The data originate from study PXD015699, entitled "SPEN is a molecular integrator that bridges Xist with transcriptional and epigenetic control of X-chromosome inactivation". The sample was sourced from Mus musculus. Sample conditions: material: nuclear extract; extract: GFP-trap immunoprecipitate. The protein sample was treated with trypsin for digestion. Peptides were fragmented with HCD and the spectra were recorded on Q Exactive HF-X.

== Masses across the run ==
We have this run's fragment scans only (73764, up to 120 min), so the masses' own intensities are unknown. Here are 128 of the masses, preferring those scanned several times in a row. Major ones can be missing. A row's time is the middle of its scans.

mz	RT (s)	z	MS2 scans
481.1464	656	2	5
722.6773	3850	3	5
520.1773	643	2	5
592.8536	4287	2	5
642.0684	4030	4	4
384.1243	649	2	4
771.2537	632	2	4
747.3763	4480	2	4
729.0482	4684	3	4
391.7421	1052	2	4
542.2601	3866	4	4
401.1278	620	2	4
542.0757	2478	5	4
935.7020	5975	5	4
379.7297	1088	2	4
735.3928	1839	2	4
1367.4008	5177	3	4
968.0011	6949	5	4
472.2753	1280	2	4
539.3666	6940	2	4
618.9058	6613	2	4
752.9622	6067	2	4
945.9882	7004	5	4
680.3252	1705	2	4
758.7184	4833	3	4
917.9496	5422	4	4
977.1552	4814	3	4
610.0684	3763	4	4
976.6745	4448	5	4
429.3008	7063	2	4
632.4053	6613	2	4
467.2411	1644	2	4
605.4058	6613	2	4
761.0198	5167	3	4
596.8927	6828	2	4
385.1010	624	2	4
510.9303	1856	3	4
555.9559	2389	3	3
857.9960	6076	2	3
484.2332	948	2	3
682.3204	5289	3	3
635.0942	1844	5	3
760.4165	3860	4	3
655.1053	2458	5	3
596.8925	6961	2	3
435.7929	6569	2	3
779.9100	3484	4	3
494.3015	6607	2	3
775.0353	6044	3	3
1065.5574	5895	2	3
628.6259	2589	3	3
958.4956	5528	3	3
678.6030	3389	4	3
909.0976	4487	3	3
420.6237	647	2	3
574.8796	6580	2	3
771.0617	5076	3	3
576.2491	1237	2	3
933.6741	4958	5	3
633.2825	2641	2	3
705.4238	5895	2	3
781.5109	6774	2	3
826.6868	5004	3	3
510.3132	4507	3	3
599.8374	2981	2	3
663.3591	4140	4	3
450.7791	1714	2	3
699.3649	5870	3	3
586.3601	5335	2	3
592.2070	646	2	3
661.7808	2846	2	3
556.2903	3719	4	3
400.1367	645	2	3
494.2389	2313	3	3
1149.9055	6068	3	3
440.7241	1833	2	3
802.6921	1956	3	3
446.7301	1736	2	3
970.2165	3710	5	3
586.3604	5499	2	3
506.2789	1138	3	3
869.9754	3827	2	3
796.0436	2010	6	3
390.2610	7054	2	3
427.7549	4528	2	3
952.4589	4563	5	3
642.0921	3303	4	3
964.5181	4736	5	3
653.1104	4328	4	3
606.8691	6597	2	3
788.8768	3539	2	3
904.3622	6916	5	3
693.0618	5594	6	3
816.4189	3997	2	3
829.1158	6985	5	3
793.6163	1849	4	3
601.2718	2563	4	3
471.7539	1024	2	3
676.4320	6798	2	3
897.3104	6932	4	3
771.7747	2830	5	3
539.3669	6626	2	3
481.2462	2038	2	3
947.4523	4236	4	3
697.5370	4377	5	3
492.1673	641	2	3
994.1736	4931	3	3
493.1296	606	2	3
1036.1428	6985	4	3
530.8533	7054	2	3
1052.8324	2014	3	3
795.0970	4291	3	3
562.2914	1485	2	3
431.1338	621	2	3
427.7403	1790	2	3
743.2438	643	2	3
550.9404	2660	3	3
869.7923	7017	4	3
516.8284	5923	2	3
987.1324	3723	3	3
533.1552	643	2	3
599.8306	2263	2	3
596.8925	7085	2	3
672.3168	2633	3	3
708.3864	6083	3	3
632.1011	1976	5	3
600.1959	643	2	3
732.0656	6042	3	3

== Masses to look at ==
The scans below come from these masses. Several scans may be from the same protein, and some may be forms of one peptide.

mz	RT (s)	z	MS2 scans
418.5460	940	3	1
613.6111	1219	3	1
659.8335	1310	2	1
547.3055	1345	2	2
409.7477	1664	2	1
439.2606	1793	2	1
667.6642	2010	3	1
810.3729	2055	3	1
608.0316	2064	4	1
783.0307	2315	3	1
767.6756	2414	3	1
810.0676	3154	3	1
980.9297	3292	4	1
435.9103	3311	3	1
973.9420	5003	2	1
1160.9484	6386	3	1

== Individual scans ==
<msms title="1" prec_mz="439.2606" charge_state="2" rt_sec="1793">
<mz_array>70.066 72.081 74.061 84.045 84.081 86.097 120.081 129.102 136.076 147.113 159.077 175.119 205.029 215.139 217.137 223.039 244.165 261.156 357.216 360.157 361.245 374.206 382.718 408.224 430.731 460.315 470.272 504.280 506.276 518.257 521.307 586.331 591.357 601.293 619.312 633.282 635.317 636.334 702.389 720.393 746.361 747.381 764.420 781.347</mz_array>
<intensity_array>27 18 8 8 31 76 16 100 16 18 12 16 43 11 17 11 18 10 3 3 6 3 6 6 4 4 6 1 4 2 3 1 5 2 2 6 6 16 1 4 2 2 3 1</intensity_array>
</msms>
What each peak is: imm(K-NH3) = 84.081, imm(L/I) = 86.097, imm(F) = 120.081, y1-H2O+ = 129.102, y1+ = 147.113, y2+ = 261.156, b3+ = 357.216, y6-NH3++ = 374.206, y6++ = 382.718, y3+ = 408.224, y4-NH3+ = 504.280, y4+ = 521.307, y5-NH3+ = 619.312, y5+ = 636.334, y6+ = 764.420
Proposed peptide: LKDIFNK
Estimated probability: 0.99

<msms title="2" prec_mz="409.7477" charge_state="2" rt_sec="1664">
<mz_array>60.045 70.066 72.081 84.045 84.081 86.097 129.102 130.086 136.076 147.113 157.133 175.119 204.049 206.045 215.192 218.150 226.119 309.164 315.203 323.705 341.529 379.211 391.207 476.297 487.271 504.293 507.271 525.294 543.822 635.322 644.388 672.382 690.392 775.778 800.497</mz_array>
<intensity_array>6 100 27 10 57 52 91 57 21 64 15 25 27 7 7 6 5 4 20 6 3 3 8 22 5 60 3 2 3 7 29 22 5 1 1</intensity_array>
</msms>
What each peak is: imm(S) = 60.045, imm(P) = 70.066, imm(K-NH3) = 84.081, imm(L/I) = 86.097, y1-H2O+ = 129.102, y1-NH3+ = 130.086, y1+ = 147.113, y2+ = 218.150, y3+ = 315.203, b3+ = 391.207, a4+ = 476.297, b4-NH3+ = 487.271, b4+ = 504.293, a6+ = 644.388, b6+ = 672.382
Proposed peptide: RFSLPAK
Estimated probability: 0.60
Not ruled out: something else (0.40)

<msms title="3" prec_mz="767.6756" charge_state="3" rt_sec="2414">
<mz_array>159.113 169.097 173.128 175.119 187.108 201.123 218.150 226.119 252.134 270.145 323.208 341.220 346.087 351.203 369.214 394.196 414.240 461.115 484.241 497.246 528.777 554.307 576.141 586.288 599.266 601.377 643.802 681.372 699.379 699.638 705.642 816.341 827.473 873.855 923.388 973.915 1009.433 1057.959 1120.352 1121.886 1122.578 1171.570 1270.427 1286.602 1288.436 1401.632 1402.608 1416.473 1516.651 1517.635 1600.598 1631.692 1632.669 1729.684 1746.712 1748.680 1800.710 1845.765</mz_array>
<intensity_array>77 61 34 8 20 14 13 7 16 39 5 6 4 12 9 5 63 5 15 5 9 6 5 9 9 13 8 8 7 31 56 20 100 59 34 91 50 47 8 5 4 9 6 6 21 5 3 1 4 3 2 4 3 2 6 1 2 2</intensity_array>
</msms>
What each peak is: a2+ = 159.113, b2-H2O+ = 169.097, b2+ = 187.108, y2-NH3+ = 201.123, y2+ = 218.150, int(PAT-H2O) = 252.134, int(PAT) = 270.145, int(DDD) = 346.087, int(VPAT) = 369.214, y7++ = 414.240, int(DDDD) = 461.115, int(PATVD) = 484.241, int(PENR) = 497.246, y9++ = 528.777, y10++ = 586.288, int(PATVDD) = 599.266, y5+ = 601.377, y11++ = 643.802, int(PENRIA) = 681.372, y19+++ = 705.642, y14++ = 816.341, y7+ = 827.473, y15++ = 873.855, y16++ = 923.388, y17++ = 973.915, y18++ = 1009.433, y19++ = 1057.959, y10+ = 1171.570, y11+ = 1286.602, y12+ = 1401.632, y13+ = 1516.651, y14+ = 1631.692, y15-NH3+ = 1729.684, y15+ = 1746.712, y16+ = 1845.765
Proposed peptide: SVPATVDDDDDDNDPENRIAK
Estimated probability: 0.99

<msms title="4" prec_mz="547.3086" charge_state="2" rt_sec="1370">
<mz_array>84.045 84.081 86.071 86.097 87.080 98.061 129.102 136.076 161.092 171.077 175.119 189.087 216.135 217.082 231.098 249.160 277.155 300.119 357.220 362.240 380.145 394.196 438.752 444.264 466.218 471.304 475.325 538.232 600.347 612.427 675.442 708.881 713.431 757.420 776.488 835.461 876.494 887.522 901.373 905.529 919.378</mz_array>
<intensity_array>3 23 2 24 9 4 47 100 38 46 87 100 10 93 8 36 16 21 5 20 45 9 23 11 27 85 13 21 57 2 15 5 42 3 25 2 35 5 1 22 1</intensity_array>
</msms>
What each peak is: imm(E-H2O) = 84.045, imm(K-NH3) = 84.081, imm(L/I) = 86.097, y1-H2O+ = 129.102, a2+ = 161.092, b2-H2O+ = 171.077, b2+ = 189.087, b3-H2O+ = 300.119, y3+ = 362.240, y8-H2O++ = 444.264, y4+ = 475.325, y6+ = 675.442, y7+ = 776.488, y8-H2O+ = 887.522, y8+ = 905.529
Proposed peptide: STETSIISKK
Estimated probability: 0.99
Apparently also in the isolation window: SEYIEPAKR/2 at m/z 546.79, with y1+ = 175.119, b2+ = 217.082, b3+ = 380.145, y4+ = 471.304, y5+ = 600.347, y6+ = 713.431, y7+ = 876.494

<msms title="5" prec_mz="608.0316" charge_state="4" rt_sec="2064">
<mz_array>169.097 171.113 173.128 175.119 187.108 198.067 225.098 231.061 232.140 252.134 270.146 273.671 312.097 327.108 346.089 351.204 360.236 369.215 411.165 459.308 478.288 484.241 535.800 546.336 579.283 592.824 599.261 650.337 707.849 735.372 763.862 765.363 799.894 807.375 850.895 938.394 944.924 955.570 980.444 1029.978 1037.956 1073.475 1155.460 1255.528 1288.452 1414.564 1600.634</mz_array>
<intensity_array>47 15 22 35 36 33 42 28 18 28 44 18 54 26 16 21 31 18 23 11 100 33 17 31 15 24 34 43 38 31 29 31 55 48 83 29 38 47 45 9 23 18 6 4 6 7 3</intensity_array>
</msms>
Compared with scan 3, the neutral mass is about 128.09 Da heavier. Shared peaks include scan 3's b2+. Moved by the same mass, divided by the ion's charge: that scan's y7+ to 955.570 (y8+ here), y7++ to 478.288 (y8++ here), y9++ to 592.824 (y10++ here), y10++ to 650.337 (y11++ here), y11++ to 707.849 (y12++ here).
What each peak is: b2-H2O+ = 169.097, b2+ = 187.108, int(PAT-H2O) = 252.134, int(PAT) = 270.146, int(DDD) = 346.089, int(VPAT) = 369.215, y8++ = 478.288, int(PATVD) = 484.241, y9++ = 535.800, y10++ = 592.824, y11++ = 650.337, y12++ = 707.849, y13++ = 765.363, y8+ = 955.570, y18++ = 1037.956, y19++ = 1073.475
Proposed peptide: SVPATVDDDDDDNDPENRIAKK
Estimated probability: 0.90

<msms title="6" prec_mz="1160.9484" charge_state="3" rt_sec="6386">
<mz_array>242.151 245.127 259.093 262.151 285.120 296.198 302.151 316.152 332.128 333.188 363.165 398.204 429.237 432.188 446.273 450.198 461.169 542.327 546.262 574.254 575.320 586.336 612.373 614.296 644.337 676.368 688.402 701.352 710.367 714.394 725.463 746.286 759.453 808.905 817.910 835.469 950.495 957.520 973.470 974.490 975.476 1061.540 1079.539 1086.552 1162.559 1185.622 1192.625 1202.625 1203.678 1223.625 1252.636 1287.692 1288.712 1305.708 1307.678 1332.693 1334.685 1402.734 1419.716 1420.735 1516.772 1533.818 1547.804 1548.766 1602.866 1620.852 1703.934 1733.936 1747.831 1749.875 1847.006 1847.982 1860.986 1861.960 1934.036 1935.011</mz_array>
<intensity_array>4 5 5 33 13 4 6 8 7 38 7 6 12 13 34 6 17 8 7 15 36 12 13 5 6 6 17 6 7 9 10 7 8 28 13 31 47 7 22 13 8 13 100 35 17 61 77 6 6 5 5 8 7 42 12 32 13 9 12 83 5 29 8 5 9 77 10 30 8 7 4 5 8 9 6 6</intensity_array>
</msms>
What each peak is: y2-NH3+ = 245.127, int(EE) = 259.093, y2+ = 262.151, int(SLD) = 316.152, b3+ = 332.128, y3+ = 333.188, int(FSQ) = 363.165, int(ISLD) = 429.237, y4+ = 446.273, int(FSQS) = 450.198, b4+ = 461.169, a5+ = 546.262, b5+ = 574.254, y5+ = 575.320, y6+ = 688.402, b13-H2O++ = 701.352, b13++ = 710.367, b15-H2O++ = 808.905, b15++ = 817.910, y7+ = 835.469, y8+ = 950.495, b9+ = 973.470, y9+ = 1079.539, b10+ = 1086.552, b11+ = 1185.622, y10+ = 1192.625, y11-H2O+ = 1287.692, y11+ = 1305.708, b12+ = 1332.693, y12-H2O+ = 1402.734, b13+ = 1419.716, y12+ = 1420.735, y13+ = 1533.818, y14+ = 1620.852, y15+ = 1733.936, y16+ = 1847.006, b17+ = 1860.986, y17+ = 1934.036
Proposed peptide: MAEEIGDKVLVFSQSLISLDLIEDFLELASR
Estimated probability: 0.99

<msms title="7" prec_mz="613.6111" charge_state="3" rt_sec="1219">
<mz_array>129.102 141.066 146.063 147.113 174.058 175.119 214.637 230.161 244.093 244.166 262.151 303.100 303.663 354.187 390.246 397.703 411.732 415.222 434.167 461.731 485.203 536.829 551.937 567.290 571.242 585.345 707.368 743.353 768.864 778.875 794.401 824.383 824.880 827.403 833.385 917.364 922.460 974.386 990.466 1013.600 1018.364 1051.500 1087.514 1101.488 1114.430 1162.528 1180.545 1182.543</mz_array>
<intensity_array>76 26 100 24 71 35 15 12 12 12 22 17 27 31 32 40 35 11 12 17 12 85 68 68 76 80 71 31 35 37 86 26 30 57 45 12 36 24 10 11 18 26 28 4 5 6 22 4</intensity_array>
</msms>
What each peak is: a1+ = 146.063, b1+ = 174.058, y1+ = 175.119, int(EN) = 244.093, y2+ = 262.151, b2+ = 303.100, y5++ = 303.663, y6++ = 354.187, y3+ = 390.246, y7++ = 397.703, y9++ = 461.731, y6+ = 707.368, y14++ = 768.864, y7+ = 794.401, y15-H2O++ = 824.383, y15-NH3++ = 824.880, y15++ = 833.385, b7+ = 917.364, y9+ = 922.460, b8+ = 974.386, y10+ = 1051.500, y11-H2O+ = 1162.528, y11+ = 1180.545
Proposed peptide: [+42.0106]-MENNKEEGASTSEKSR
Estimated probability: 0.99

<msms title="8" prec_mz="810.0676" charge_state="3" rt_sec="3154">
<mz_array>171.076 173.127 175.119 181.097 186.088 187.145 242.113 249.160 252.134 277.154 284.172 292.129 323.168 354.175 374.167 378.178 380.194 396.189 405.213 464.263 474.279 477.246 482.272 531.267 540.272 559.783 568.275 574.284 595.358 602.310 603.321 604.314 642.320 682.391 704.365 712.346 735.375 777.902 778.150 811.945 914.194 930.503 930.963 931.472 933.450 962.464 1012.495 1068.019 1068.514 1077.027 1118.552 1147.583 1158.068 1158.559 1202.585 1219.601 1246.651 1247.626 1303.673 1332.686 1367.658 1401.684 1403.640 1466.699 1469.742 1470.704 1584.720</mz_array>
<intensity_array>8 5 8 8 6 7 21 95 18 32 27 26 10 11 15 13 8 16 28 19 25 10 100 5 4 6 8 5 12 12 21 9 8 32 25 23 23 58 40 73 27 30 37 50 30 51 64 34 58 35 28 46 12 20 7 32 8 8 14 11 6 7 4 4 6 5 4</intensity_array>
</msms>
What each peak is: a2+ = 249.160, b2+ = 277.154, b3+ = 405.213, y5+ = 474.279, y11++ = 531.267, y12++ = 559.783, b4+ = 568.275, y6+ = 603.321, y7+ = 704.365, y15++ = 735.375, y18++ = 930.963, y18++ iso1 = 931.472, y10+ = 962.464, y19++ = 1012.495, y20-NH3++ = 1068.019, y20-NH3++ iso1 = 1068.514, y12+ = 1118.552, y13-NH3+ = 1202.585, y13+ = 1219.601, y14+ = 1332.686, b11+ = 1367.658, y15+ = 1469.742
Proposed peptide: LYQYYLDHLTGVGNSTEGGRGK
Estimated probability: 0.99

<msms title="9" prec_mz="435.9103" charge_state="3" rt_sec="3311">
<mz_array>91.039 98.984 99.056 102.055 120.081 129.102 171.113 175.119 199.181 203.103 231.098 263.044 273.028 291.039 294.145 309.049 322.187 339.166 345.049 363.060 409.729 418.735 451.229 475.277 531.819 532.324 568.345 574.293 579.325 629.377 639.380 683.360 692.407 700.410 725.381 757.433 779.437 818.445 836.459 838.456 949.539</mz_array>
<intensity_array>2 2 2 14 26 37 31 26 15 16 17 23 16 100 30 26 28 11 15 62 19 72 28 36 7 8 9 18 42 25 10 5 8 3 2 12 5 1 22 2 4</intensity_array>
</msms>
What each peak is: a1+ = 102.055, imm(F) = 120.081, int(LG) = 171.113, y1+ = 175.119, y2+ = 322.187, b3-H2O+ = 339.166, y7-H2O++ = 409.729, y7++ = 418.735, y3+ = 451.229, y8++ = 475.277, y9++ = 531.819, y9++ iso1 = 532.324, y4+ = 579.325, y5+ = 692.407, y6+ = 779.437, y7-H2O+ = 818.445, y7+ = 836.459, y8+ = 949.539
Proposed peptide: ENLLGSIKEFR
Estimated probability: 0.99

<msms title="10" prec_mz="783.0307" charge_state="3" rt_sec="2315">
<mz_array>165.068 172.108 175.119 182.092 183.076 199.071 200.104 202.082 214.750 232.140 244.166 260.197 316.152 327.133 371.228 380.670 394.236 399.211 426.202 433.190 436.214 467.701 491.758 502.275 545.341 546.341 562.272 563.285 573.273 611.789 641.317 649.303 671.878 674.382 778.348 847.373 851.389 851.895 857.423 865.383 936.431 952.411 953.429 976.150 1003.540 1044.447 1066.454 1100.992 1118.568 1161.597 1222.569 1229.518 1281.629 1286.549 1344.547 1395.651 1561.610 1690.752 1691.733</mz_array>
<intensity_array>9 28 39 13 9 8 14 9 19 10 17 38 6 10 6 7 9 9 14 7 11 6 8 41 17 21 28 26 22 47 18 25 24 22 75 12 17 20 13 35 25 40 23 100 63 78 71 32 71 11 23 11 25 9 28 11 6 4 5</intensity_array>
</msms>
What each peak is: int(SN) = 202.082, y2+ = 260.197, b5-H2O++ = 316.152, y3-H2O+ = 371.228, b6-H2O++ = 380.670, y6++ = 394.236, b3+ = 399.211, b7++ = 433.190, b8-H2O++ = 467.701, y8++ = 502.275, y4+ = 545.341, b4+ = 562.272, y10++ = 641.317, b5+ = 649.303, y5+ = 674.382, b6+ = 778.348, b7-H2O+ = 847.373, b7+ = 865.383, b8+ = 952.411, y8+ = 1003.540, b17++ = 1044.447, b9+ = 1066.454, b18++ = 1100.992, y9+ = 1118.568, b10+ = 1229.518, y10+ = 1281.629, b11+ = 1344.547
Proposed peptide: RQNYSESSNYDSELEREIK
Estimated probability: 0.99

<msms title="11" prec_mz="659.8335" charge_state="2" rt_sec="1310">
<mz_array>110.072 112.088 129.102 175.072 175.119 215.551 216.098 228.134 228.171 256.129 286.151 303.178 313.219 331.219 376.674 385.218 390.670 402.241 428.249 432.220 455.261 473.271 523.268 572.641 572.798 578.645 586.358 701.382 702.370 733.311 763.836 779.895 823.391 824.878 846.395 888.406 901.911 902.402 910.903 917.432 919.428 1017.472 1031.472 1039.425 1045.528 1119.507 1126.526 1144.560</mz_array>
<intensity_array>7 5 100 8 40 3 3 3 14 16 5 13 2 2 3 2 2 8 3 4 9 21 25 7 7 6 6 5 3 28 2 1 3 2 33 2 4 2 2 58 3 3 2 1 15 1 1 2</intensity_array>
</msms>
What each peak is: imm(R-NH3) = 112.088, b2+ = 175.072, y1+ = 175.119, int(VK) = 228.171, b3-H2O+ = 256.129, y2-NH3+ = 286.151, y2+ = 303.178, int(KAID) = 428.249, y3+ = 432.220, b5-H2O+ = 455.261, b5+ = 473.271, y9++ = 523.268, y10++ = 572.798, b6+ = 586.358, b7+ = 701.382, y6+ = 733.311, y7+ = 846.395, y8+ = 917.432, y9+ = 1045.528, b11-H2O+ = 1126.526, b11+ = 1144.560
Proposed peptide: SSVKAIDGEEQR
Estimated probability: 0.99

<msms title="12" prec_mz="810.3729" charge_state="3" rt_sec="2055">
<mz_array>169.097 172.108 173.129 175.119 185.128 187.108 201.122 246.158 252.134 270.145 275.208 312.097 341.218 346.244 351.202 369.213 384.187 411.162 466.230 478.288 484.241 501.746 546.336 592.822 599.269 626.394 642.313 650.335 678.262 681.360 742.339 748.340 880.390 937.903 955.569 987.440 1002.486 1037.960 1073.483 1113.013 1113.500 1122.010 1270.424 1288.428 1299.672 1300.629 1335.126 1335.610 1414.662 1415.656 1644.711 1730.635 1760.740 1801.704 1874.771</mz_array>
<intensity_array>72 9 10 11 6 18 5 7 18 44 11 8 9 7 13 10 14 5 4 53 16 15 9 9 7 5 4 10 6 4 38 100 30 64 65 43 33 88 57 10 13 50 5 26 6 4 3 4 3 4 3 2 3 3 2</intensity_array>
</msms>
Same neutral mass as scan 5, in a different charge state and at about the same time. The peaks in common include that scan's b2+, y8+, y8++, y10++, y11++, y18++ and y19++.
What each peak is: b2-H2O+ = 169.097, int(TV-CO) = 173.129, int(IA) = 185.128, b2+ = 187.108, int(TV) = 201.122, int(PAT-H2O) = 252.134, int(PAT) = 270.145, y2+ = 275.208, y3+ = 346.244, int(VPAT) = 369.213, y8++ = 478.288, int(PATVD) = 484.241, y10++ = 592.822, int(PATVDD) = 599.269, y11++ = 650.335, y20+++ = 748.340, y15++ = 880.390, y16++ = 937.903, y8+ = 955.569, y17++ = 987.440, y18++ = 1037.960, y19++ = 1073.483, y20-NH3++ = 1113.500, y20++ = 1122.010, y11+ = 1299.672
Proposed peptide: SVPATVDDDDDDNDPENRIAKK
Estimated probability: 0.99

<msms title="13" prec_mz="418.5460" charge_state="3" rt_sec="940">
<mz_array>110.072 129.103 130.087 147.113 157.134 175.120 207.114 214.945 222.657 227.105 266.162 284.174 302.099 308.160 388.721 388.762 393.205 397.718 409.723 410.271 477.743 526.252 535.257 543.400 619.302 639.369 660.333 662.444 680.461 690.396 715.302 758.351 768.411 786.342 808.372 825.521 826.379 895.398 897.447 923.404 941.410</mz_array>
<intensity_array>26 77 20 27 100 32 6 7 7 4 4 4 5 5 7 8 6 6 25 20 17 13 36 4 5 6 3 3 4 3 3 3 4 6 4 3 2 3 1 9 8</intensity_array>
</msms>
What each peak is: imm(H) = 110.072, y1-H2O+ = 129.103, y1-NH3+ = 130.087, y1+ = 147.113, a2+ = 157.134, y2-H2O+ = 266.162, y2+ = 284.174, int(DGE) = 302.099, y8++ = 477.743, y9-H2O++ = 526.252, y9++ = 535.257, y5+ = 639.369, y6+ = 768.411, y7+ = 897.447
Proposed peptide: AIDGEEQRAHK
Estimated probability: 0.99

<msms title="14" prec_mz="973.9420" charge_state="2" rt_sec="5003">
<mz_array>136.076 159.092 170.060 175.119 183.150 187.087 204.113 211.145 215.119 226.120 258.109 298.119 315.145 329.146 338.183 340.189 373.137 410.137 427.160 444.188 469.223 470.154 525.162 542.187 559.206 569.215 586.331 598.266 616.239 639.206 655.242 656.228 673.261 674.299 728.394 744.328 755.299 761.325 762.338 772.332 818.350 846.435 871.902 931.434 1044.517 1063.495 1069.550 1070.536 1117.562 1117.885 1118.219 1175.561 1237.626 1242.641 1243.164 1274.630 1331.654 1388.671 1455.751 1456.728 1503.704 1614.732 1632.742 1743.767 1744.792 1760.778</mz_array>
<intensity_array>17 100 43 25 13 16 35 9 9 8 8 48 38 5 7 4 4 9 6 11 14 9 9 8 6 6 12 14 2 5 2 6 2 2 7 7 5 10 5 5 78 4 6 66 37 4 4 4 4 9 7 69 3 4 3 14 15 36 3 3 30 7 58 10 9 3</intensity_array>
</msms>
What each peak is: imm(Y) = 136.076, imm(W) = 159.092, y1+ = 175.119, int(QE) = 258.109, b2-NH3+ = 298.119, b2+ = 315.145, int(DGGV) = 329.146, y2+ = 338.183, int(QED) = 373.137, b3-NH3+ = 427.160, b3+ = 444.188, y3+ = 469.223, b4-NH3+ = 542.187, y4+ = 598.266, b5+ = 616.239, b6-H2O+ = 655.242, b6-NH3+ = 656.228, b6+ = 673.261, a7+ = 744.328, b7-NH3+ = 755.299, y5+ = 761.325, b7+ = 772.332, y6+ = 818.350, y15-H2O++ = 871.902, y7+ = 931.434, y8+ = 1044.517, y9+ = 1175.561, y10+ = 1274.630, y11+ = 1331.654, y12+ = 1388.671, y13+ = 1503.704, y14-H2O+ = 1614.732, y14+ = 1632.742, y15-NH3+ = 1743.767
Proposed peptide: WQEDGGVMIIGYEMYR
Estimated probability: 0.99

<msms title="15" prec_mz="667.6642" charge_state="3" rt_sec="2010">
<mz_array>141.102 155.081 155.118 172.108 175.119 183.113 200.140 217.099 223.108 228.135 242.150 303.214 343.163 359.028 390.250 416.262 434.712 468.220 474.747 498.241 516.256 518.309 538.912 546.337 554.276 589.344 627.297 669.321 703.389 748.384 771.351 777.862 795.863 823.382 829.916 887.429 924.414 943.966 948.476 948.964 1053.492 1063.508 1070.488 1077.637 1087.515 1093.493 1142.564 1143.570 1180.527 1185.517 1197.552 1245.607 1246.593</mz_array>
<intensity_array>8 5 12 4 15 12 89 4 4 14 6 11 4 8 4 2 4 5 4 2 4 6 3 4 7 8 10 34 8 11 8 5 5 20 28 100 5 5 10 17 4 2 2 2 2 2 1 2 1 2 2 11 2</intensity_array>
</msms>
What each peak is: a2+ = 200.140, b2+ = 228.135, y2+ = 303.214, b3+ = 343.163, y3+ = 390.250, y9++ = 474.747, y4+ = 518.309, y5+ = 589.344, y6+ = 703.389, y13++ = 748.384, y14++ = 829.916, y15++ = 887.429, y16++ = 943.966, y9+ = 948.476, b8+ = 1053.492, y10+ = 1063.508, b9-NH3+ = 1093.493, b10-NH3+ = 1180.527, b10+ = 1197.552
Proposed peptide: NIDYYRLDGSTNAQSRK
Estimated probability: 0.99

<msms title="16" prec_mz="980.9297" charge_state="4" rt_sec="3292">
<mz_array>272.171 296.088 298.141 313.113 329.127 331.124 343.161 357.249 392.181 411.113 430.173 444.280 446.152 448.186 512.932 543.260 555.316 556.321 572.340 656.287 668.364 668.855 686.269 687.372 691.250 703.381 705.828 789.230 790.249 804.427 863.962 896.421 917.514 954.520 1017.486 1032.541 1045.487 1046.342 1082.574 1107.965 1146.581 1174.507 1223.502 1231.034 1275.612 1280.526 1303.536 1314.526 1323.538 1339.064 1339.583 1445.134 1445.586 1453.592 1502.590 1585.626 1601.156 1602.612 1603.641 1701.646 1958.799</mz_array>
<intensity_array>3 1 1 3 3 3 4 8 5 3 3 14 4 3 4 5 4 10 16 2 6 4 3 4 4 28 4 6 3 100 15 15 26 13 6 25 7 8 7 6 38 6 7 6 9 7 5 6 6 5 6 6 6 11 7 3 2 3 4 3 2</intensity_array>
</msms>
What each peak is: int(ENS-H2O) = 313.113, int(ENS) = 331.124, int(ENV) = 343.161, y3+ = 357.249, b3+ = 392.181, y4+ = 444.280, int(SEND) = 446.152, int(TMQS) = 448.186, y5-NH3+ = 555.316, y5+ = 572.340, int(PTDENV) = 656.287, b6-H3PO4+ = 691.250, y6+ = 703.381, b6+ = 789.230, y7+ = 804.427, y8+ = 917.514, y9+ = 1032.541, b19++ = 1107.965, y10+ = 1146.581, b22-H3PO4++ = 1231.034, y11+ = 1275.612, b23-H2O++ = 1314.526, b23++ = 1323.538, b24-H3PO4++ = 1339.064, b26-H3PO4++ = 1453.592, b26++ = 1502.590, b28-NH3++ = 1601.156, b14+ = 1701.646
Proposed peptide: YVES[+79.9663]DDEKPTDENVNEKAATENSENDITMQSLPK
Estimated probability: 0.75
Not ruled out: YVESDDEKPT[+79.9663]DENVNEKAATENSENDITMQSLPK (0.05); something else (0.20)
The fragments leave the site open.

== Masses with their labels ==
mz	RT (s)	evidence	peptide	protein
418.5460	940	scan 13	AIDGEEQRAHK	Atrx
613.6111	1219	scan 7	[+42.0106]-MENNKEEGASTSEKSR	Atrx
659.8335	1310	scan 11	SSVKAIDGEEQR	Atrx
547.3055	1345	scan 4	STETSIISKK	Atrx
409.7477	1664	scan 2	RFSLPAK (uncertain)	Atrx, if the peptide is right
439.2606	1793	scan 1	LKDIFNK	Atrx
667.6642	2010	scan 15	NIDYYRLDGSTNAQSRK	Atrx
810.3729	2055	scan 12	SVPATVDDDDDDNDPENRIAKK	Atrx
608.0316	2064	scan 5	SVPATVDDDDDDNDPENRIAKK	Atrx
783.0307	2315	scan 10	RQNYSESSNYDSELEREIK	Atrx
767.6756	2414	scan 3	SVPATVDDDDDDNDPENRIAK	Atrx
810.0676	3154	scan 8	LYQYYLDHLTGVGNSTEGGRGK	Atrx
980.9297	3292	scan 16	YVES[+79.9663]DDEKPTDENVNEKAATENSENDITMQSLPK (uncertain)	Atrx, if the peptide is right
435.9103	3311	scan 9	ENLLGSIKEFR	Atrx
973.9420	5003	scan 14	WQEDGGVMIIGYEMYR	Atrx
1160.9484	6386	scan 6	MAEEIGDKVLVFSQSLISLDLIEDFLELASR	Atrx

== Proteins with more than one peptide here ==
- Scans 1, 3, 4, 5, 6, 7, 8, 9, 10, 11, 12, 13, 14 and 15: 13 peptides of Transcriptional regulator ATRX (Atrx, Q61687). These scans cover residues 57-72, 465-479, 779-788, 790-808, 1232-1253, 1657-1672, 1685-1691, 1752-1762, 1831-1852, 2012-2042 and 2063-2079 of its 2476 residues. Scans 2 and 16 may belong here too.